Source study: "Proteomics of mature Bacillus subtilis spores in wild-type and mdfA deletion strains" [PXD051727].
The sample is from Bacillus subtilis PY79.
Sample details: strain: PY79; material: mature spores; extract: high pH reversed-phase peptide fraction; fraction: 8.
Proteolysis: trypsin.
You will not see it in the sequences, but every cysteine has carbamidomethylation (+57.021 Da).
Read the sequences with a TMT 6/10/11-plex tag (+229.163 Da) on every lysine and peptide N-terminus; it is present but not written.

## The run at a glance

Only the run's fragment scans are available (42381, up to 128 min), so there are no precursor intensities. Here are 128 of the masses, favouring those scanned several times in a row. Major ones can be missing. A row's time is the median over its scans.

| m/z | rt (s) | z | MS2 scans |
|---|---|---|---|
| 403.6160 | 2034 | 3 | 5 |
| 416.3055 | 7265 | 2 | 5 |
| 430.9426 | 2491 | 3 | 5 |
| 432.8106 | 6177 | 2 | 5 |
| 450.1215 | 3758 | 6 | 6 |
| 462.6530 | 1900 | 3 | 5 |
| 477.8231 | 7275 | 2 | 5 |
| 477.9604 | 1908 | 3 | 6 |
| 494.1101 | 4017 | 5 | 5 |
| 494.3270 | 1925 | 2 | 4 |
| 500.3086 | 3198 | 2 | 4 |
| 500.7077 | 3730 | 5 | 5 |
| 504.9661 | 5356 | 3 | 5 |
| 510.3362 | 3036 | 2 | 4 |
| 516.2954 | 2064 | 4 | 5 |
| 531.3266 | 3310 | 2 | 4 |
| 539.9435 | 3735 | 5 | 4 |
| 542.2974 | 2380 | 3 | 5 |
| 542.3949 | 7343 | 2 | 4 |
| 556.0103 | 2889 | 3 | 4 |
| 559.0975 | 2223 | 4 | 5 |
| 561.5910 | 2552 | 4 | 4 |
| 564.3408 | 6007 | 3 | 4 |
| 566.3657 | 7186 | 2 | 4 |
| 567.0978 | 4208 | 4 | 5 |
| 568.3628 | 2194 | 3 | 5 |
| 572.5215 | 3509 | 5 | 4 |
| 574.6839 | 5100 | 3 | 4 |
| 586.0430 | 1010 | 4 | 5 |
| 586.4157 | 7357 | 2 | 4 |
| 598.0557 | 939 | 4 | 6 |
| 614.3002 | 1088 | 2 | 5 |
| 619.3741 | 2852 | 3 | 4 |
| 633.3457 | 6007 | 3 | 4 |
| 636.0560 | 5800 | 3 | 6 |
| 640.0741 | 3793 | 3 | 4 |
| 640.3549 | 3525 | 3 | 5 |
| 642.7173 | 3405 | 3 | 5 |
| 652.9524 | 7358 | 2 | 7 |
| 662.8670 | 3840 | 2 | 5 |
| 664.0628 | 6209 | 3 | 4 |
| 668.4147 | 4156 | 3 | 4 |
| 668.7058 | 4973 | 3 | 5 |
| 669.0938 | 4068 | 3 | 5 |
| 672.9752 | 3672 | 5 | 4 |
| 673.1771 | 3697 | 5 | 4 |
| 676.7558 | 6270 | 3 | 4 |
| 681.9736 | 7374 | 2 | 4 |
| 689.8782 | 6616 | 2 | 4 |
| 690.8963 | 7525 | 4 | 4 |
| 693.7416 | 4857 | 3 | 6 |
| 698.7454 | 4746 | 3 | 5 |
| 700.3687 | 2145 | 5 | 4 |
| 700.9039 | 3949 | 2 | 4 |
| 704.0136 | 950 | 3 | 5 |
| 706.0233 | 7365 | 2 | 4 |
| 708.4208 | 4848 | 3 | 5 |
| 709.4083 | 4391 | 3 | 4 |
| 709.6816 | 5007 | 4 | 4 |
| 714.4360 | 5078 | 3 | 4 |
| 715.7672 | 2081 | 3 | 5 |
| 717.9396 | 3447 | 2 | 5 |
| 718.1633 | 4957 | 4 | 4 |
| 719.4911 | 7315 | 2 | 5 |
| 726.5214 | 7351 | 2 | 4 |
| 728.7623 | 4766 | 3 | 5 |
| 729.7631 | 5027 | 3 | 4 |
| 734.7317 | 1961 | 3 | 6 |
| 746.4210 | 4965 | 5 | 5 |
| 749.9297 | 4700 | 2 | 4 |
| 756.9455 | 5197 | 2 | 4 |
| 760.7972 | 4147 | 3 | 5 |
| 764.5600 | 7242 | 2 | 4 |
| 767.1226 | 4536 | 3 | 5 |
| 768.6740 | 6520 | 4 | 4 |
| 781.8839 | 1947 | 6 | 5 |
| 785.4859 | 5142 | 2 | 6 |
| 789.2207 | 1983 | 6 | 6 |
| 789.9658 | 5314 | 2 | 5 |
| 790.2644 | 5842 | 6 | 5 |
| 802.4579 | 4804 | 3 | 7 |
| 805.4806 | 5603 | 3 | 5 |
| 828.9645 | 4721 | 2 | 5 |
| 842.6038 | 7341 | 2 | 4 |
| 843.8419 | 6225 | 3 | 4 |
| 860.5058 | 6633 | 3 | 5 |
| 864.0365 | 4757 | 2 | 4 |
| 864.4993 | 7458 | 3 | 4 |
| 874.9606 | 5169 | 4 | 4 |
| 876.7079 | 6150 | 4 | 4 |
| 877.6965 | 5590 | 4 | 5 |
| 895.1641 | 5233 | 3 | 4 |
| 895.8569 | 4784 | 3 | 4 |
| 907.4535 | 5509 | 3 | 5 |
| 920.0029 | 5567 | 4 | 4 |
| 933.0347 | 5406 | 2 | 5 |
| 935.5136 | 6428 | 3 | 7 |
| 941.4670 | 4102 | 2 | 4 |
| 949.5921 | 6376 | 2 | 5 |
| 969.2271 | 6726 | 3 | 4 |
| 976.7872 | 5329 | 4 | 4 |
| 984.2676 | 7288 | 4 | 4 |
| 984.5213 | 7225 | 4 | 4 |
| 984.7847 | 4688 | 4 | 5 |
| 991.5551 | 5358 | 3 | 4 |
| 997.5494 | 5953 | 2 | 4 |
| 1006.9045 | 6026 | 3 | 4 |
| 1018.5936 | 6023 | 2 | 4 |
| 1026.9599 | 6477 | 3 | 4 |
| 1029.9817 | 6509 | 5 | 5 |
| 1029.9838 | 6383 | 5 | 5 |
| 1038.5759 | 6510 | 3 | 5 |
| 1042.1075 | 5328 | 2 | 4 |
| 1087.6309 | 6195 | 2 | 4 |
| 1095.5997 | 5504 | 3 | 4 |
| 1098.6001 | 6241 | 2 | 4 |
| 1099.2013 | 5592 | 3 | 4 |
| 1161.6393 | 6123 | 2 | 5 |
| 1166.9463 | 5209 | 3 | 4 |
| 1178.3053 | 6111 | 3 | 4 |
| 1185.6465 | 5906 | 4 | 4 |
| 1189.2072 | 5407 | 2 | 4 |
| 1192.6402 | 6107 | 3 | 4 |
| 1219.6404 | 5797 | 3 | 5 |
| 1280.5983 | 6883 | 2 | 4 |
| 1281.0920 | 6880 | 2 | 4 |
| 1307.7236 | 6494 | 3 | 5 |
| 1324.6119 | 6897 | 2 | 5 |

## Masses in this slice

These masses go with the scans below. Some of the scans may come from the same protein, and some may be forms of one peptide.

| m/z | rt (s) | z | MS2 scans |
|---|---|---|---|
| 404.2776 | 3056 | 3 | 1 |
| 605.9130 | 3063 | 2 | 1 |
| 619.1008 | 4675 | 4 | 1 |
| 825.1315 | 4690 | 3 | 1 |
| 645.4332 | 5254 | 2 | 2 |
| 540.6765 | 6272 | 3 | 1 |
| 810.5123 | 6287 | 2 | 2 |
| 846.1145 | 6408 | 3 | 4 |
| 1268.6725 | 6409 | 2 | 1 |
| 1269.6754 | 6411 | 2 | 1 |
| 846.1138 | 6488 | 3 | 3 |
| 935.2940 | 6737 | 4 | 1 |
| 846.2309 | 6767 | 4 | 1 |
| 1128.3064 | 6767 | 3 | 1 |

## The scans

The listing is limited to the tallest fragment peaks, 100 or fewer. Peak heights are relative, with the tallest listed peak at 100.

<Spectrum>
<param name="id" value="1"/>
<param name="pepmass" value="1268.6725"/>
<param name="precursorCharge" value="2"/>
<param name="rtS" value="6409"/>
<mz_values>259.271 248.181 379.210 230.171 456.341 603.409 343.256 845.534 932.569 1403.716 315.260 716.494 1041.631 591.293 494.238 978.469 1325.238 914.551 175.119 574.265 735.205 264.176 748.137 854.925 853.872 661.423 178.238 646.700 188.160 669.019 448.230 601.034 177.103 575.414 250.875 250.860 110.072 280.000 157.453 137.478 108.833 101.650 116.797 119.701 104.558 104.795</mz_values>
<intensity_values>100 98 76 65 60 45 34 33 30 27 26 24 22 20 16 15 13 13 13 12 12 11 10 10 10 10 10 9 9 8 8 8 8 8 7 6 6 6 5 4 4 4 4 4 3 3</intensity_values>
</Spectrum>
Proposed peptide: ILFLESHPM[Oxidation]WLYGLPN[Deamidated]GFR
Confidence: probable
Runners-up: -
Source protein: Spore protein YkvP (ykvP, O31681)
Ion assignments: 175.119 is y1, 379.210 is y3, 494.238 is y4, 591.293 is y5, 343.256 is b1, 456.341 is b2, 603.409 is b3, 716.494 is b4, 845.534 is b5, 932.569 is b6, 574.265 is y5-17, 1403.716 is y12-64, 914.551 is b6-18, 315.260 is a1, 575.414 is a3, 110.072 is imm H, 230.171 is tag ion

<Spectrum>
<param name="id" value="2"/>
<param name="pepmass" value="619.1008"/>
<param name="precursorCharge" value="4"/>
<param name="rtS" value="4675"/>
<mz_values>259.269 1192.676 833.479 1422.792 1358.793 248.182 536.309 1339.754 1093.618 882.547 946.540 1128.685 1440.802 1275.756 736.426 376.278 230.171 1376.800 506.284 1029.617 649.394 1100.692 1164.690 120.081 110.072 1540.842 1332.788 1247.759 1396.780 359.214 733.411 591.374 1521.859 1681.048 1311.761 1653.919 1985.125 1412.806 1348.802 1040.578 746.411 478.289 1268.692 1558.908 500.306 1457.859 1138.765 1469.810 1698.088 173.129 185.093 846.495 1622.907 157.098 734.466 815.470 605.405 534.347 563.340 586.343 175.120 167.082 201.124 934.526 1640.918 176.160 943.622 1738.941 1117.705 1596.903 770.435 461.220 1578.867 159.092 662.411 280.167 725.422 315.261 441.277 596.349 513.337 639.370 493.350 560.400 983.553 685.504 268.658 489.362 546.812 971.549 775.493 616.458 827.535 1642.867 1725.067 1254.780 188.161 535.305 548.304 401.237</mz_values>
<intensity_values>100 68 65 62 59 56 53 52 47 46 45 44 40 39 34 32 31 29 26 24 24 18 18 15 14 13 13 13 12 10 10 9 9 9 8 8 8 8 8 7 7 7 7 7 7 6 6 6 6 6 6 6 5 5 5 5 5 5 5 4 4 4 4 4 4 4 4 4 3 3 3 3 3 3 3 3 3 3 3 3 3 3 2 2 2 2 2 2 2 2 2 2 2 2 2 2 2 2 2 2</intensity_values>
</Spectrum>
Proposed peptide: M[Oxidation]KPDFVFTVTPSLCK
Confidence: confident
Runners-up: -
Source protein: Spore protein YkvP (ykvP, O31681)
Ion assignments: 376.278 is y1, 536.309 is y2, 268.658 is y2^2, 649.394 is y3, 736.426 is y4, 833.479 is y5, 934.526 is y6, 1642.867 is y12, 734.466 is b2, 946.540 is b4, 1093.618 is b5, 1192.676 is b6, 1339.754 is b7, 1440.802 is b8, 770.435 is b9^2, 1640.918 is b10, 815.470 is y5-18, 1040.578 is y14-17^2, 882.547 is b4-64, 1029.617 is b5-64, 1128.685 is b6-64, 1275.756 is b7-64, 1376.800 is b8-64, 1422.792 is b8-18, 1521.859 is b9-18, 1622.907 is b10-18, 1164.690 is a6, 1311.761 is a7, 1412.806 is a8, 157.098 is internal PS-28, 167.082 is internal PS-18, 173.129 is internal TV-28, 185.093 is internal PS, 201.124 is internal TV, 120.081 is imm F, 230.171 is tag ion

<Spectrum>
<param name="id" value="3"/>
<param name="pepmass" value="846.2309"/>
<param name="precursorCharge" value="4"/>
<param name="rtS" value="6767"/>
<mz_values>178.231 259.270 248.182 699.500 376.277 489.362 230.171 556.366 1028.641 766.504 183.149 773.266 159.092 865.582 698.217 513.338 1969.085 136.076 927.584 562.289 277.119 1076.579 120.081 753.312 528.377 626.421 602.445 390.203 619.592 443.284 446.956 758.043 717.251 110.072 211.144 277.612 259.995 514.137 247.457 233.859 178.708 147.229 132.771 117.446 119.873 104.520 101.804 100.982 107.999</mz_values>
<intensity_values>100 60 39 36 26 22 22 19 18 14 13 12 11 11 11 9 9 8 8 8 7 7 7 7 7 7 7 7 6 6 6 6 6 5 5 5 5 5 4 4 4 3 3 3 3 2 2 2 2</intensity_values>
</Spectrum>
Proposed peptide: VNIPLVYWATEDPLHTQNFTIPLIK as its M+1 isotope
Confidence: likely
Runners-up: VNIPLVYWATEDPLHTQN[Deamidated]FTIPLIK (unlikely)
Source protein: Spore protein YkvP (ykvP, O31681)
Ion assignments for the first candidate: 376.277 is y1, 489.362 is y2, 602.445 is y3, 699.500 is y4, 443.284 is b2, 556.366 is b3, 766.504 is b5, 865.582 is b6, 1028.641 is b7, 528.377 is a3, 110.072 is imm H, 120.081 is imm F, 136.076 is imm Y, 159.092 is imm W, 230.171 is tag ion

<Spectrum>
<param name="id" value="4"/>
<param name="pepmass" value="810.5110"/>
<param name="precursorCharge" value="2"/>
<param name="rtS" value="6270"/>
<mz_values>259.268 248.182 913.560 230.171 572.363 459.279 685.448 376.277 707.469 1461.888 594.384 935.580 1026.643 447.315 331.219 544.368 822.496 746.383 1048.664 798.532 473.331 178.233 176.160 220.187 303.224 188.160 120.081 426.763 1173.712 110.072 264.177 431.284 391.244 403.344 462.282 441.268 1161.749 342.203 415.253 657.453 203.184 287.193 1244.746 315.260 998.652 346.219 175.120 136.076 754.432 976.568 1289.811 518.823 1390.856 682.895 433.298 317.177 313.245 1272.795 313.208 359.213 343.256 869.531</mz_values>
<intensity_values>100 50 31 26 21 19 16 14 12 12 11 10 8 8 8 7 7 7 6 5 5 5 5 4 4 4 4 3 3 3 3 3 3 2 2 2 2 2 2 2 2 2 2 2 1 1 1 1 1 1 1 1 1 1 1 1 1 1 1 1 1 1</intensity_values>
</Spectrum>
Proposed peptide: TQLILDIFAK
Confidence: confident
Runners-up: -
Source protein: GTPase HflX (hflX, P94478)
Ion assignments: 376.277 is y1, 447.315 is y2, 594.384 is y3, 707.469 is y4, 822.496 is y5, 935.580 is y6, 1048.664 is y7, 1161.749 is y8, 1289.811 is y9, 331.219 is b1, 459.279 is b2, 572.363 is b3, 685.448 is b4, 798.532 is b5, 913.560 is b6, 1026.643 is b7, 1173.712 is b8, 1244.746 is b9, 441.268 is b2-18, 303.224 is a1, 431.284 is a2, 544.368 is a3, 657.453 is a4, 998.652 is a7, 342.203 is internal ILD, 120.081 is imm F, 230.171 is tag ion

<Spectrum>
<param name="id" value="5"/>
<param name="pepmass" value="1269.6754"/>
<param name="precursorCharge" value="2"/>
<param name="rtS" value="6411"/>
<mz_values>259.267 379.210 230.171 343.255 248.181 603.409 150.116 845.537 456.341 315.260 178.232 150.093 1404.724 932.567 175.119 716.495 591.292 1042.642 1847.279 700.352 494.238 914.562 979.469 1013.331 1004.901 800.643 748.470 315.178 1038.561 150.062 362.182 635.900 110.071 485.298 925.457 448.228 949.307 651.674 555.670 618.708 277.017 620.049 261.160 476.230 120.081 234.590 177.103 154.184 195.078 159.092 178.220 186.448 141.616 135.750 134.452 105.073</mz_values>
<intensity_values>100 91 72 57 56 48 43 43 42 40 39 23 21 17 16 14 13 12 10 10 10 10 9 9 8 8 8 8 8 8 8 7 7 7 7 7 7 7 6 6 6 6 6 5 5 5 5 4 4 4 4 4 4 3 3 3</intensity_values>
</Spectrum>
Proposed peptide: ILFLESHPM[Oxidation]WLYGLPN[Deamidated]GFR as its M+2 isotope
Confidence: probable
Runners-up: -
Source protein: Spore protein YkvP (ykvP, O31681)
Ion assignments: 175.119 is y1, 379.210 is y3, 494.238 is y4, 591.292 is y5, 343.255 is b1, 456.341 is b2, 603.409 is b3, 716.495 is b4, 845.537 is b5, 932.567 is b6, 362.182 is y3-17, 476.230 is y4-18, 914.562 is b6-18, 315.260 is a1, 261.160 is internal LF, 110.071 is imm H, 120.081 is imm F, 159.092 is imm W, 230.171 is tag ion

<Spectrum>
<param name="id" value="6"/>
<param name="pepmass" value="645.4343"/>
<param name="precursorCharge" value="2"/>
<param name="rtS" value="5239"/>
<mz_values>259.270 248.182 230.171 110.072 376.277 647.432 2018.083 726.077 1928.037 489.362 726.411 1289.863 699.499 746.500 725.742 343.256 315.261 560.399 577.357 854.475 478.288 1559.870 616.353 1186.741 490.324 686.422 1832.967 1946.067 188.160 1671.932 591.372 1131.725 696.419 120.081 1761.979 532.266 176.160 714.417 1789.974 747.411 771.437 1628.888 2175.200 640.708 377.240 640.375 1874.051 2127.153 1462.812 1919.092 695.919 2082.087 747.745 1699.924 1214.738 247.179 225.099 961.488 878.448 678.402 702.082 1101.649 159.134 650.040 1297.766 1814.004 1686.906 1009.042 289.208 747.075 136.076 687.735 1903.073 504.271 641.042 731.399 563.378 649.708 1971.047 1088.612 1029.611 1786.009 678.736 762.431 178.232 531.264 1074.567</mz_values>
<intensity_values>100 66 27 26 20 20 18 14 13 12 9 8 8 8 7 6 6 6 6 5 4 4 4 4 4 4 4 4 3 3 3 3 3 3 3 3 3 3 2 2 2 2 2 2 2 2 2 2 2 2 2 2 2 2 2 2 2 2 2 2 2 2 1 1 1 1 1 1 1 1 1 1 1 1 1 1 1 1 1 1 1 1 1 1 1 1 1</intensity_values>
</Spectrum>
Proposed peptide: FTIPLIK
Confidence: possible
Runners-up: -
Source protein: Spore protein YkvP (ykvP, O31681), if the peptide is right
Ion assignments: 376.277 is y1, 489.362 is y2, 699.499 is y4, 377.240 is b1, 478.288 is b2, 591.372 is b3, 563.378 is a3, 1289.863 is parent, 120.081 is imm F, 230.171 is tag ion

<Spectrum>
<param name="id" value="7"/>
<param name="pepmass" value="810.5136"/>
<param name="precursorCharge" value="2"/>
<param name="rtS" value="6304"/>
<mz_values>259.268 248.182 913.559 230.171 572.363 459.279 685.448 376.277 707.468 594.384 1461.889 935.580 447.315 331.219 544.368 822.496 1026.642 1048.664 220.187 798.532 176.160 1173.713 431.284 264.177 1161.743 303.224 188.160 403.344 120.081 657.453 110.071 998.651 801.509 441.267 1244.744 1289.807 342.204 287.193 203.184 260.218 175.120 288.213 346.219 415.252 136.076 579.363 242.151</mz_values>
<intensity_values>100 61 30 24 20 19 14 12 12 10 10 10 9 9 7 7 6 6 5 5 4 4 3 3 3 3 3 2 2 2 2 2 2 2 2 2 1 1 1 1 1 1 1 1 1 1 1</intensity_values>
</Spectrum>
The same precursor as scan 4. The peaks in common include that scan's y2, y3, y4, y5, y6, y7, y8 and y9.
Proposed peptide: TQLILDIFAK
Confidence: confident
Runners-up: -
Source protein: GTPase HflX (hflX, P94478)
Ion assignments: 376.277 is y1, 447.315 is y2, 594.384 is y3, 707.468 is y4, 822.496 is y5, 935.580 is y6, 1048.664 is y7, 1161.743 is y8, 1289.807 is y9, 331.219 is b1, 459.279 is b2, 572.363 is b3, 685.448 is b4, 798.532 is b5, 913.559 is b6, 1026.642 is b7, 1173.713 is b8, 1244.744 is b9, 441.267 is b2-18, 303.224 is a1, 431.284 is a2, 544.368 is a3, 657.453 is a4, 998.651 is a7, 801.509 is parent-18^2, 242.151 is internal QL, 342.204 is internal ILD, 120.081 is imm F, 230.171 is tag ion

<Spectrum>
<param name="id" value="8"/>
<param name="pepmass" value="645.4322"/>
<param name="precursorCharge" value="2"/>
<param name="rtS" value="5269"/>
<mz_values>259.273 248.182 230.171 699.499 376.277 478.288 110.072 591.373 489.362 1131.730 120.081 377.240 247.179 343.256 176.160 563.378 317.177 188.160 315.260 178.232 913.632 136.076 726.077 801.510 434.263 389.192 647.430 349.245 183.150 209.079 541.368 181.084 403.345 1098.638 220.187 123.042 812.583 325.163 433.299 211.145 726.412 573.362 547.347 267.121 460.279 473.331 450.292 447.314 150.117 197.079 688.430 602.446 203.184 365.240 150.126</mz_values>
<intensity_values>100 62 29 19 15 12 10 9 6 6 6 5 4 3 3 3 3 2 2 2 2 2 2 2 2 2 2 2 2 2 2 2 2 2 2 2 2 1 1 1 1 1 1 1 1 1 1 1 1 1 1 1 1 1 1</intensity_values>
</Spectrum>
Proposed peptide: FTIPLIK
Confidence: confident
Runners-up: -
Source protein: Spore protein YkvP (ykvP, O31681)
Ion assignments: 376.277 is y1, 489.362 is y2, 602.446 is y3, 699.499 is y4, 812.583 is y5, 913.632 is y6, 377.240 is b1, 478.288 is b2, 591.373 is b3, 688.430 is b4, 801.510 is b5, 460.279 is b2-18, 573.362 is b3-18, 349.245 is a1, 450.292 is a2, 563.378 is a3, 120.081 is imm F, 230.171 is tag ion

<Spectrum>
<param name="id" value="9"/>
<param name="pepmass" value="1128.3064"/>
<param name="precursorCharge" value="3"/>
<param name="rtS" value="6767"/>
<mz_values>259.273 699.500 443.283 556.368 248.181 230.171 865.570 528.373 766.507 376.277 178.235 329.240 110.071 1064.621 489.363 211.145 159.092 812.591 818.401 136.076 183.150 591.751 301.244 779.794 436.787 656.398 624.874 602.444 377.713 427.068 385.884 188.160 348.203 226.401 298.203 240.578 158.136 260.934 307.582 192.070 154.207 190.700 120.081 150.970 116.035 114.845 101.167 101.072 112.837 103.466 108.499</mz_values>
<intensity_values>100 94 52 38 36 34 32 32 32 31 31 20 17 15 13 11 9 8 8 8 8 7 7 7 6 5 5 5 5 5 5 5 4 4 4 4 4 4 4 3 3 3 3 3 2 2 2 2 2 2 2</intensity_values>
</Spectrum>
Proposed peptide: VNIPLVYWATEDPLHTQNFTIPLIK as its M+2 isotope
Confidence: probable
Runners-up: -
Source protein: Spore protein YkvP (ykvP, O31681)
Ion assignments: 376.277 is y1, 489.363 is y2, 602.444 is y3, 699.500 is y4, 812.591 is y5, 329.240 is b1, 443.283 is b2, 556.368 is b3, 766.507 is b5, 865.570 is b6, 301.244 is a1, 528.373 is a3, 183.150 is internal IP-28, 211.145 is internal IP, 348.203 is internal PLH, 101.072 is imm Q, 110.071 is imm H, 120.081 is imm F, 136.076 is imm Y, 159.092 is imm W, 230.171 is tag ion

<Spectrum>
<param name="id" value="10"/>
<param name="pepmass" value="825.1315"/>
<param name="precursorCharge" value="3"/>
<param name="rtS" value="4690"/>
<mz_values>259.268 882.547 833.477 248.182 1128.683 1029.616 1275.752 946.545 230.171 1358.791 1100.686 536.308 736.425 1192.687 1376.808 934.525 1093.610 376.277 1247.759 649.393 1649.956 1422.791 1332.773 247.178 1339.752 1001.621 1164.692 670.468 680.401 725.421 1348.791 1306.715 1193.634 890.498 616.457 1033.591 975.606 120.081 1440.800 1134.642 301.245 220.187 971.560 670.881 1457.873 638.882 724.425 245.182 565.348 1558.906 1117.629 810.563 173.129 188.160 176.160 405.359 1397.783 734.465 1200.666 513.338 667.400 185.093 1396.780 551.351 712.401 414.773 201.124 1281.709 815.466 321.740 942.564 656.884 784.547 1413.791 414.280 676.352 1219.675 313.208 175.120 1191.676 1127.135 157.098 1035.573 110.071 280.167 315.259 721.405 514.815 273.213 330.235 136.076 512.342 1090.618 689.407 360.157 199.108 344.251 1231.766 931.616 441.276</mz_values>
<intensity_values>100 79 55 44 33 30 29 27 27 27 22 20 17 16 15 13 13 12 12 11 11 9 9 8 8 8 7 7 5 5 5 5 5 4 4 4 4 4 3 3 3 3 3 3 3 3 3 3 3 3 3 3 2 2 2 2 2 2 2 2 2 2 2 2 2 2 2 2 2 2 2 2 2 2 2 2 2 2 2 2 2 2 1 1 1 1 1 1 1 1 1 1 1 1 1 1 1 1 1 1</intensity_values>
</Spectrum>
The same neutral mass as scan 2, in a different charge state and at about the same time. The peaks in common include that scan's b7, b8, y1, y2, y3, y4, y5 and y6.
Proposed peptide: M[Oxidation]KPDFVFTVTPSLCK
Confidence: confident
Runners-up: -
Source protein: Spore protein YkvP (ykvP, O31681)
Ion assignments: 376.277 is y1, 536.308 is y2, 649.393 is y3, 736.425 is y4, 833.477 is y5, 934.525 is y6, 1033.591 is y7, 1134.642 is y8, 1281.709 is y9, 734.465 is b2, 946.545 is b4, 1093.610 is b5, 1192.687 is b6, 1339.752 is b7, 1440.800 is b8, 815.466 is y5-18, 670.468 is b2-64, 882.547 is b4-64, 1029.616 is b5-64, 1128.683 is b6-64, 1275.752 is b7-64, 1376.808 is b8-64, 1422.791 is b8-18, 1164.692 is a6, 360.157 is internal PDF, 120.081 is imm F, 230.171 is tag ion

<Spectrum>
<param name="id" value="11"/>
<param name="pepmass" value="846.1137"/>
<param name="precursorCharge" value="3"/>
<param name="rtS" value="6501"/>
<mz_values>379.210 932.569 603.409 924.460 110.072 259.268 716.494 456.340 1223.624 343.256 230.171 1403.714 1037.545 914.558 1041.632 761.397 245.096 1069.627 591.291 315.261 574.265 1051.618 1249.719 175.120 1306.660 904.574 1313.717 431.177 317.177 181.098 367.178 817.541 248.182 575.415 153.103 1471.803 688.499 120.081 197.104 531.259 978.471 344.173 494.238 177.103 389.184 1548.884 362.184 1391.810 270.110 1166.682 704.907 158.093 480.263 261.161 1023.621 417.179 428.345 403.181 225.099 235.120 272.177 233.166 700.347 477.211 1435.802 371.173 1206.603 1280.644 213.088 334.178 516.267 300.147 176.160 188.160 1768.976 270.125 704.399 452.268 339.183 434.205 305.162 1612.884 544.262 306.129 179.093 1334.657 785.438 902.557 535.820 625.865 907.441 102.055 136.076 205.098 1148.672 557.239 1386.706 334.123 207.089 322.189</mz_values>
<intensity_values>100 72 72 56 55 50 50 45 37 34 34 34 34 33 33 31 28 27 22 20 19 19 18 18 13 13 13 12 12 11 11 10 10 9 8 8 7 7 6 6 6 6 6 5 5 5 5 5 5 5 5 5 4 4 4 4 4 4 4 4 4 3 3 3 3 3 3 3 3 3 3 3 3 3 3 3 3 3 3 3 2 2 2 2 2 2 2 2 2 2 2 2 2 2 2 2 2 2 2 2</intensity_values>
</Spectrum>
Same neutral mass as scan 1, at another charge, but 2 min later. Recurring here: scan 1's b2, b3, b4, b6, y1, y3, y4 and y5.
Proposed peptide: ILFLESHPM[Oxidation]WLYGLPN[Deamidated]GFR
Confidence: confident
Runners-up: -
Source protein: Spore protein YkvP (ykvP, O31681)
Ion assignments: 175.120 is y1, 322.189 is y2, 379.210 is y3, 494.238 is y4, 591.291 is y5, 761.397 is y7, 924.460 is y8, 1037.545 is y9, 1223.624 is y10, 343.256 is b1, 456.340 is b2, 603.409 is b3, 716.494 is b4, 932.569 is b6, 1069.627 is b7, 1166.682 is b8, 1313.717 is b9, 1612.884 is b11, 158.093 is y1-17, 305.162 is y2-17, 362.184 is y3-17, 477.211 is y4-17, 574.265 is y5-17, 907.441 is y8-17, 1206.603 is y10-17, 1306.660 is y11-64, 1403.714 is y12-64, 914.558 is b6-18, 1051.618 is b7-18, 1148.672 is b8-18, 1249.719 is b9-64, 1435.802 is b10-64, 1548.884 is b11-64, 1768.976 is b13-64, 315.261 is a1, 428.345 is a2, 575.415 is a3, 688.499 is a4, 904.574 is a6, 1041.632 is a7, 177.103 is internal GF-28, 197.104 is internal SH-28, 205.098 is internal GF, 207.089 is internal SH-18, 213.088 is internal PN[Deamidated], 225.099 is internal SH, 233.166 is internal LF-28, 235.120 is internal HP, 245.096 is internal PM[Oxidation], 261.161 is internal LF, 270.110 is internal PN[Deamidated]G, 306.129 is internal M[Oxidation]W-28, 334.123 is internal M[Oxidation]W, 334.178 is internal LYG, 417.179 is internal PN[Deamidated]GF, 431.177 is internal PM[Oxidation]W, 544.262 is internal PM[Oxidation]WL, 102.055 is imm E, 110.072 is imm H, 120.081 is imm F, 136.076 is imm Y, 230.171 is tag ion

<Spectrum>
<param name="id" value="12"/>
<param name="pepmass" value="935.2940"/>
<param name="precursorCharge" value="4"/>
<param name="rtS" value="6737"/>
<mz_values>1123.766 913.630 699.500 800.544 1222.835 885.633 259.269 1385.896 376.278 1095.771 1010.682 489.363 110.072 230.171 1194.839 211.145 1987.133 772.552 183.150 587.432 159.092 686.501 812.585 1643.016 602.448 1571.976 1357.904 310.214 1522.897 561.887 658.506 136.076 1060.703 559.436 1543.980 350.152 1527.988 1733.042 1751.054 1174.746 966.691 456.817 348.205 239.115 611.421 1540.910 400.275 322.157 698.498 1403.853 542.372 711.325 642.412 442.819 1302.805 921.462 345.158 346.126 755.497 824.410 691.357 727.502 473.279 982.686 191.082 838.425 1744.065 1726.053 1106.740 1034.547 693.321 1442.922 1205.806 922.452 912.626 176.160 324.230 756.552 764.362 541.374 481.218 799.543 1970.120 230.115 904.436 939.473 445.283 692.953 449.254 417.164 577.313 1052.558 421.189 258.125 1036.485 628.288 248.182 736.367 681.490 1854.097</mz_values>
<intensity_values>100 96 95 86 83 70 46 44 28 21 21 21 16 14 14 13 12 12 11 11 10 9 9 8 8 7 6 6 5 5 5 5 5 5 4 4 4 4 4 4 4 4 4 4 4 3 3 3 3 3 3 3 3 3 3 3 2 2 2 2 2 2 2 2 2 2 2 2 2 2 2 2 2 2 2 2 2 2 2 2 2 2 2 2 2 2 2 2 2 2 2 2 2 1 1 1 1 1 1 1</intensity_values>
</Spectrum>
Relative to scan 8, the neutral mass is about 2448.30 Da heavier. Recurring here: that scan's y1, y2, y3, y4 and y5.
Proposed peptide: KVNIPLVYWATEDPLHTQNFTIPLIK
Confidence: confident
Runners-up: -
Source protein: Spore protein YkvP (ykvP, O31681)
Ion assignments: 376.278 is y1, 489.363 is y2, 602.448 is y3, 699.500 is y4, 812.585 is y5, 1060.703 is y7, 1174.746 is y8, 1302.805 is y9, 1403.853 is y10, 1540.910 is y11, 1751.054 is y13, 587.432 is b1, 686.501 is b2, 800.544 is b3, 913.630 is b4, 1010.682 is b5, 1123.766 is b6, 1222.835 is b7, 1385.896 is b8, 1571.976 is b9, 1643.016 is b10, 1744.065 is b11, 681.490 is y4-18, 1522.897 is y11-18, 1733.042 is y13-18, 1106.740 is b6-17, 1205.806 is b7-17, 1726.053 is b11-18, 1970.120 is b13-18, 559.436 is a1, 658.506 is a2, 772.552 is a3, 885.633 is a4, 982.686 is a5, 1095.771 is a6, 1194.839 is a7, 1357.904 is a8, 1543.980 is a9, 183.150 is internal IP-28, 211.145 is internal IP, 230.115 is internal TQ, 239.115 is internal HT, 258.125 is internal WA, 310.214 is internal PLV, 322.157 is internal YW-28, 324.230 is internal IPL, 346.126 is internal TED, 348.205 is internal PLH, 350.152 is internal YW, 417.164 is internal ATED, 421.189 is internal YWA, 449.254 is internal PLHT, 473.279 is internal PLVY, 481.218 is internal HTQN, 577.313 is internal PLHTQ, 691.357 is internal PLHTQN, 110.072 is imm H, 136.076 is imm Y, 159.092 is imm W, 230.171 is tag ion

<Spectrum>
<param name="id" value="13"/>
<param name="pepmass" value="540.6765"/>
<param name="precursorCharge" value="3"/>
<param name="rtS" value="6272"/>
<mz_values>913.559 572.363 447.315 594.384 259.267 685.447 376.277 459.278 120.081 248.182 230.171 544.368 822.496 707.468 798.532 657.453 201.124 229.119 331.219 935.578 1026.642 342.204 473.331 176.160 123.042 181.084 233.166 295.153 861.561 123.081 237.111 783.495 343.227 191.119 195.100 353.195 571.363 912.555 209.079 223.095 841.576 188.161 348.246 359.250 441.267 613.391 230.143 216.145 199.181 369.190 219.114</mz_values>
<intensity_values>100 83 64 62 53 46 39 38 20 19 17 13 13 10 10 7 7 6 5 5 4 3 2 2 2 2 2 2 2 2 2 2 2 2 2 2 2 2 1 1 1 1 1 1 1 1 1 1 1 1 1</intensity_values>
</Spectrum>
The same neutral mass as scan 4, at another charge and at about the same time. The peaks in common include scan 4's b6, b7, y1, y2, y3, y4, y5 and y6.
Proposed peptide: TQLILDIFAK
Confidence: confident
Runners-up: -
Source protein: GTPase HflX (hflX, P94478)
Ion assignments: 376.277 is y1, 447.315 is y2, 594.384 is y3, 707.468 is y4, 822.496 is y5, 935.578 is y6, 331.219 is b1, 459.278 is b2, 572.363 is b3, 685.447 is b4, 798.532 is b5, 913.559 is b6, 1026.642 is b7, 359.250 is y1-17, 441.267 is b2-18, 544.368 is a3, 657.453 is a4, 191.119 is internal FA-28, 201.124 is internal LD-28, 219.114 is internal FA, 229.119 is internal LD, 342.204 is internal ILD, 120.081 is imm F, 230.171 is tag ion

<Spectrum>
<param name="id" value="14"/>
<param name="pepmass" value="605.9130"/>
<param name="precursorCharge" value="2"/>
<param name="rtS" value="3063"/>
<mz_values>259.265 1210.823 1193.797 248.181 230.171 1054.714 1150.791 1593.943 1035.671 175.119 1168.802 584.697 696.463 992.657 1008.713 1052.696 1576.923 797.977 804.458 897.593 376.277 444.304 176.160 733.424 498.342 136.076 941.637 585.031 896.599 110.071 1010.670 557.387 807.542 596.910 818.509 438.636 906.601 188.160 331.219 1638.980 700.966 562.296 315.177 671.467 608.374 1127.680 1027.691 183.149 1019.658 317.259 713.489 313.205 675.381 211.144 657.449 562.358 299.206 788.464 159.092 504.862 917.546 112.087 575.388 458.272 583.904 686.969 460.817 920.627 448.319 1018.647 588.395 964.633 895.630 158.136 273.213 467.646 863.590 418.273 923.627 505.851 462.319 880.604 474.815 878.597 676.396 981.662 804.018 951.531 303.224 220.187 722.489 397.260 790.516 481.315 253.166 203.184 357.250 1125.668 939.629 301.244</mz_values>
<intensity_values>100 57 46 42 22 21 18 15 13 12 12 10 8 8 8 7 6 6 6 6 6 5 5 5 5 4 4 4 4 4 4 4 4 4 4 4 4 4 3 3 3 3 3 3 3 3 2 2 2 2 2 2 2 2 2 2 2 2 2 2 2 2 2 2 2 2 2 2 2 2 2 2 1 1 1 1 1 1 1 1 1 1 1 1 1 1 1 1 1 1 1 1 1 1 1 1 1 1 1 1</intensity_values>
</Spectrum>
Proposed peptide: TLIRPLIR
Confidence: probable
Runners-up: -
Source protein: Spore protein YkvP (ykvP, O31681)
Ion assignments: 175.119 is y1, 498.342 is y4, 880.604 is y7, 331.219 is b1, 444.304 is b2, 557.387 is b3, 713.489 is b4, 357.250 is b4^2, 923.627 is b6, 462.319 is b6^2, 481.315 is y4-17, 863.590 is y7-17, 696.463 is b4-17, 397.260 is b5-17^2, 906.601 is b6-17, 303.224 is a1, 895.630 is a6, 596.910 is parent-18^2, 1210.823 is parent, 112.087 is imm R-17, 230.171 is tag ion
Looks chimeric with: KKGALQSAYLLSQATR (4+, m/z 606.37): 562.296 is y5, 675.381 is y6, 788.464 is y7, 951.531 is y8

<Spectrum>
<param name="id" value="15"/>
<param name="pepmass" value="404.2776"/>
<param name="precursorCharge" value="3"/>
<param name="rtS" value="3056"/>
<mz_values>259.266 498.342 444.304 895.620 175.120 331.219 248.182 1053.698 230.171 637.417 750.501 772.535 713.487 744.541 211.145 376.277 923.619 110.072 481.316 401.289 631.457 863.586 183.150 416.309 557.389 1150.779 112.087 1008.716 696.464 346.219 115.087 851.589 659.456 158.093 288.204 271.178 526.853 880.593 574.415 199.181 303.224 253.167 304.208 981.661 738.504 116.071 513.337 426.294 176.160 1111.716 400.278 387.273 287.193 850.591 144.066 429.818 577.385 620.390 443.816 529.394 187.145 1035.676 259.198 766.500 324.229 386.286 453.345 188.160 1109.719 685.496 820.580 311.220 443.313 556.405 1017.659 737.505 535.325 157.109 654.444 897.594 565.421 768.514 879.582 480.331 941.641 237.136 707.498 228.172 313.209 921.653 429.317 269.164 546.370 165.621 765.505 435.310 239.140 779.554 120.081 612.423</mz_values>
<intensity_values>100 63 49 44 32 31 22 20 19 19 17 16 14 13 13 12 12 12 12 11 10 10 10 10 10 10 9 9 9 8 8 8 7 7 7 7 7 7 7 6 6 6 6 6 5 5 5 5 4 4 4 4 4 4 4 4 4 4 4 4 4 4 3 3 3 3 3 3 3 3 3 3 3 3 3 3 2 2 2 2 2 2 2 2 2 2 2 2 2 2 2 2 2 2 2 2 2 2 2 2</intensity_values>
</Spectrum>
The same neutral mass as scan 14, in a different charge state and at about the same time. Shared peaks include scan 14's b1, b2, b3, b4, y1 and y4.
Proposed peptide: TLIRPLIR
Confidence: confident
Runners-up: -
Source protein: Spore protein YkvP (ykvP, O31681)
Ion assignments: 175.120 is y1, 288.204 is y2, 401.289 is y3, 498.342 is y4, 654.444 is y5, 331.219 is b1, 444.304 is b2, 557.389 is b3, 713.487 is b4, 157.109 is y1-18, 158.093 is y1-17, 271.178 is y2-17, 480.331 is y4-18, 481.316 is y4-17, 637.417 is y5-17, 750.501 is y6-17, 863.586 is y7-17, 426.294 is b2-18, 696.464 is b4-17, 303.224 is a1, 416.309 is a2, 529.394 is a3, 685.496 is a4, 324.229 is internal PLI, 112.087 is imm R-17, 230.171 is tag ion

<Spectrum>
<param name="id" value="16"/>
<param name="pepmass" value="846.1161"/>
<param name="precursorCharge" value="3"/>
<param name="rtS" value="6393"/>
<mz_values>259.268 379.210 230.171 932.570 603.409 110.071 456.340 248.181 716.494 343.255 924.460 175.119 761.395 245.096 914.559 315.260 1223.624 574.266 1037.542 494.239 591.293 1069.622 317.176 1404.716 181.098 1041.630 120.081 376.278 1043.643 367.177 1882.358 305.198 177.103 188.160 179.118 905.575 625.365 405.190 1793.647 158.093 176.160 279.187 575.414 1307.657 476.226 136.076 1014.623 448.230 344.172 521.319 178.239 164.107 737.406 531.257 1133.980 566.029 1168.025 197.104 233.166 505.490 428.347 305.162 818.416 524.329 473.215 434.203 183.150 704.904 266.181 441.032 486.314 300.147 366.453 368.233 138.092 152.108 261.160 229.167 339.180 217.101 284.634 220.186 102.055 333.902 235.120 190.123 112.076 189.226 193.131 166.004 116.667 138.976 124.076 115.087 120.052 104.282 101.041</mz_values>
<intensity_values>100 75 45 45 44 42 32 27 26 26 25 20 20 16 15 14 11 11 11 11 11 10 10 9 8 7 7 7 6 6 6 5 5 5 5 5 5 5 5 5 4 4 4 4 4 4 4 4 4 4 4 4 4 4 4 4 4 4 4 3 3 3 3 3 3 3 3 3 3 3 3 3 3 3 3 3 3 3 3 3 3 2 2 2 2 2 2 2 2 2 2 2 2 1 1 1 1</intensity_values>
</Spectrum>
The same neutral mass as scan 1, at another charge and at about the same time. Recurring here: scan 1's b2, b3, b4, b6, y1, y3, y4 and y5.
Proposed peptide: ILFLESHPM[Oxidation]WLYGLPN[Deamidated]GFR
Confidence: confident
Runners-up: -
Source protein: Spore protein YkvP (ykvP, O31681)
Ion assignments: 175.119 is y1, 379.210 is y3, 494.239 is y4, 591.293 is y5, 761.395 is y7, 924.460 is y8, 1037.542 is y9, 1223.624 is y10, 343.255 is b1, 456.340 is b2, 603.409 is b3, 716.494 is b4, 932.570 is b6, 1069.622 is b7, 158.093 is y1-17, 305.162 is y2-17, 476.226 is y4-18, 574.266 is y5-17, 914.559 is b6-18, 315.260 is a1, 428.347 is a2, 575.414 is a3, 1041.630 is a7, 217.101 is internal PM[Oxidation]-28, 233.166 is internal LF-28, 235.120 is internal HP, 245.096 is internal PM[Oxidation], 261.160 is internal LF, 102.055 is imm E, 110.071 is imm H, 120.081 is imm F, 136.076 is imm Y, 230.171 is tag ion

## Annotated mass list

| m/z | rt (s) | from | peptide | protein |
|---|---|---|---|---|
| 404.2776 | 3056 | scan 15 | TLIRPLIR | ykvP |
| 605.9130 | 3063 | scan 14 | TLIRPLIR | ykvP |
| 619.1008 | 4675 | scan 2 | M[Oxidation]KPDFVFTVTPSLCK | ykvP |
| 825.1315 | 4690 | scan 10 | M[Oxidation]KPDFVFTVTPSLCK | ykvP |
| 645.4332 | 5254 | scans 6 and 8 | FTIPLIK | ykvP |
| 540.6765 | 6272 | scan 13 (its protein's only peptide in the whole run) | TQLILDIFAK | hflX (rests on one peptide) |
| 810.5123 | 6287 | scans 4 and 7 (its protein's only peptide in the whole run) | TQLILDIFAK | hflX (rests on one peptide) |
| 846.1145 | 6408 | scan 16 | ILFLESHPM[Oxidation]WLYGLPN[Deamidated]GFR | ykvP |
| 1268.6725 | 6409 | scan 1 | ILFLESHPM[Oxidation]WLYGLPN[Deamidated]GFR | ykvP |
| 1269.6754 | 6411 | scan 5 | ILFLESHPM[Oxidation]WLYGLPN[Deamidated]GFR as its M+2 isotope | ykvP |
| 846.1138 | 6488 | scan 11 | ILFLESHPM[Oxidation]WLYGLPN[Deamidated]GFR | ykvP |
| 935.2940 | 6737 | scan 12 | KVNIPLVYWATEDPLHTQNFTIPLIK | ykvP |
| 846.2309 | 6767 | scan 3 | VNIPLVYWATEDPLHTQNFTIPLIK as its M+1 isotope (uncertain) | ykvP |
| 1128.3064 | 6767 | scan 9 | VNIPLVYWATEDPLHTQNFTIPLIK as its M+2 isotope | ykvP |

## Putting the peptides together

- Scans 1, 2, 3, 5, 8, 9, 10, 11, 12, 14, 15 and 16: 6 peptides of Spore protein YkvP (ykvP, O31681). These scans cover residues 3-21, 73-98, 100-114 and 173-180 of its 399 residues. Scan 6 may belong here too.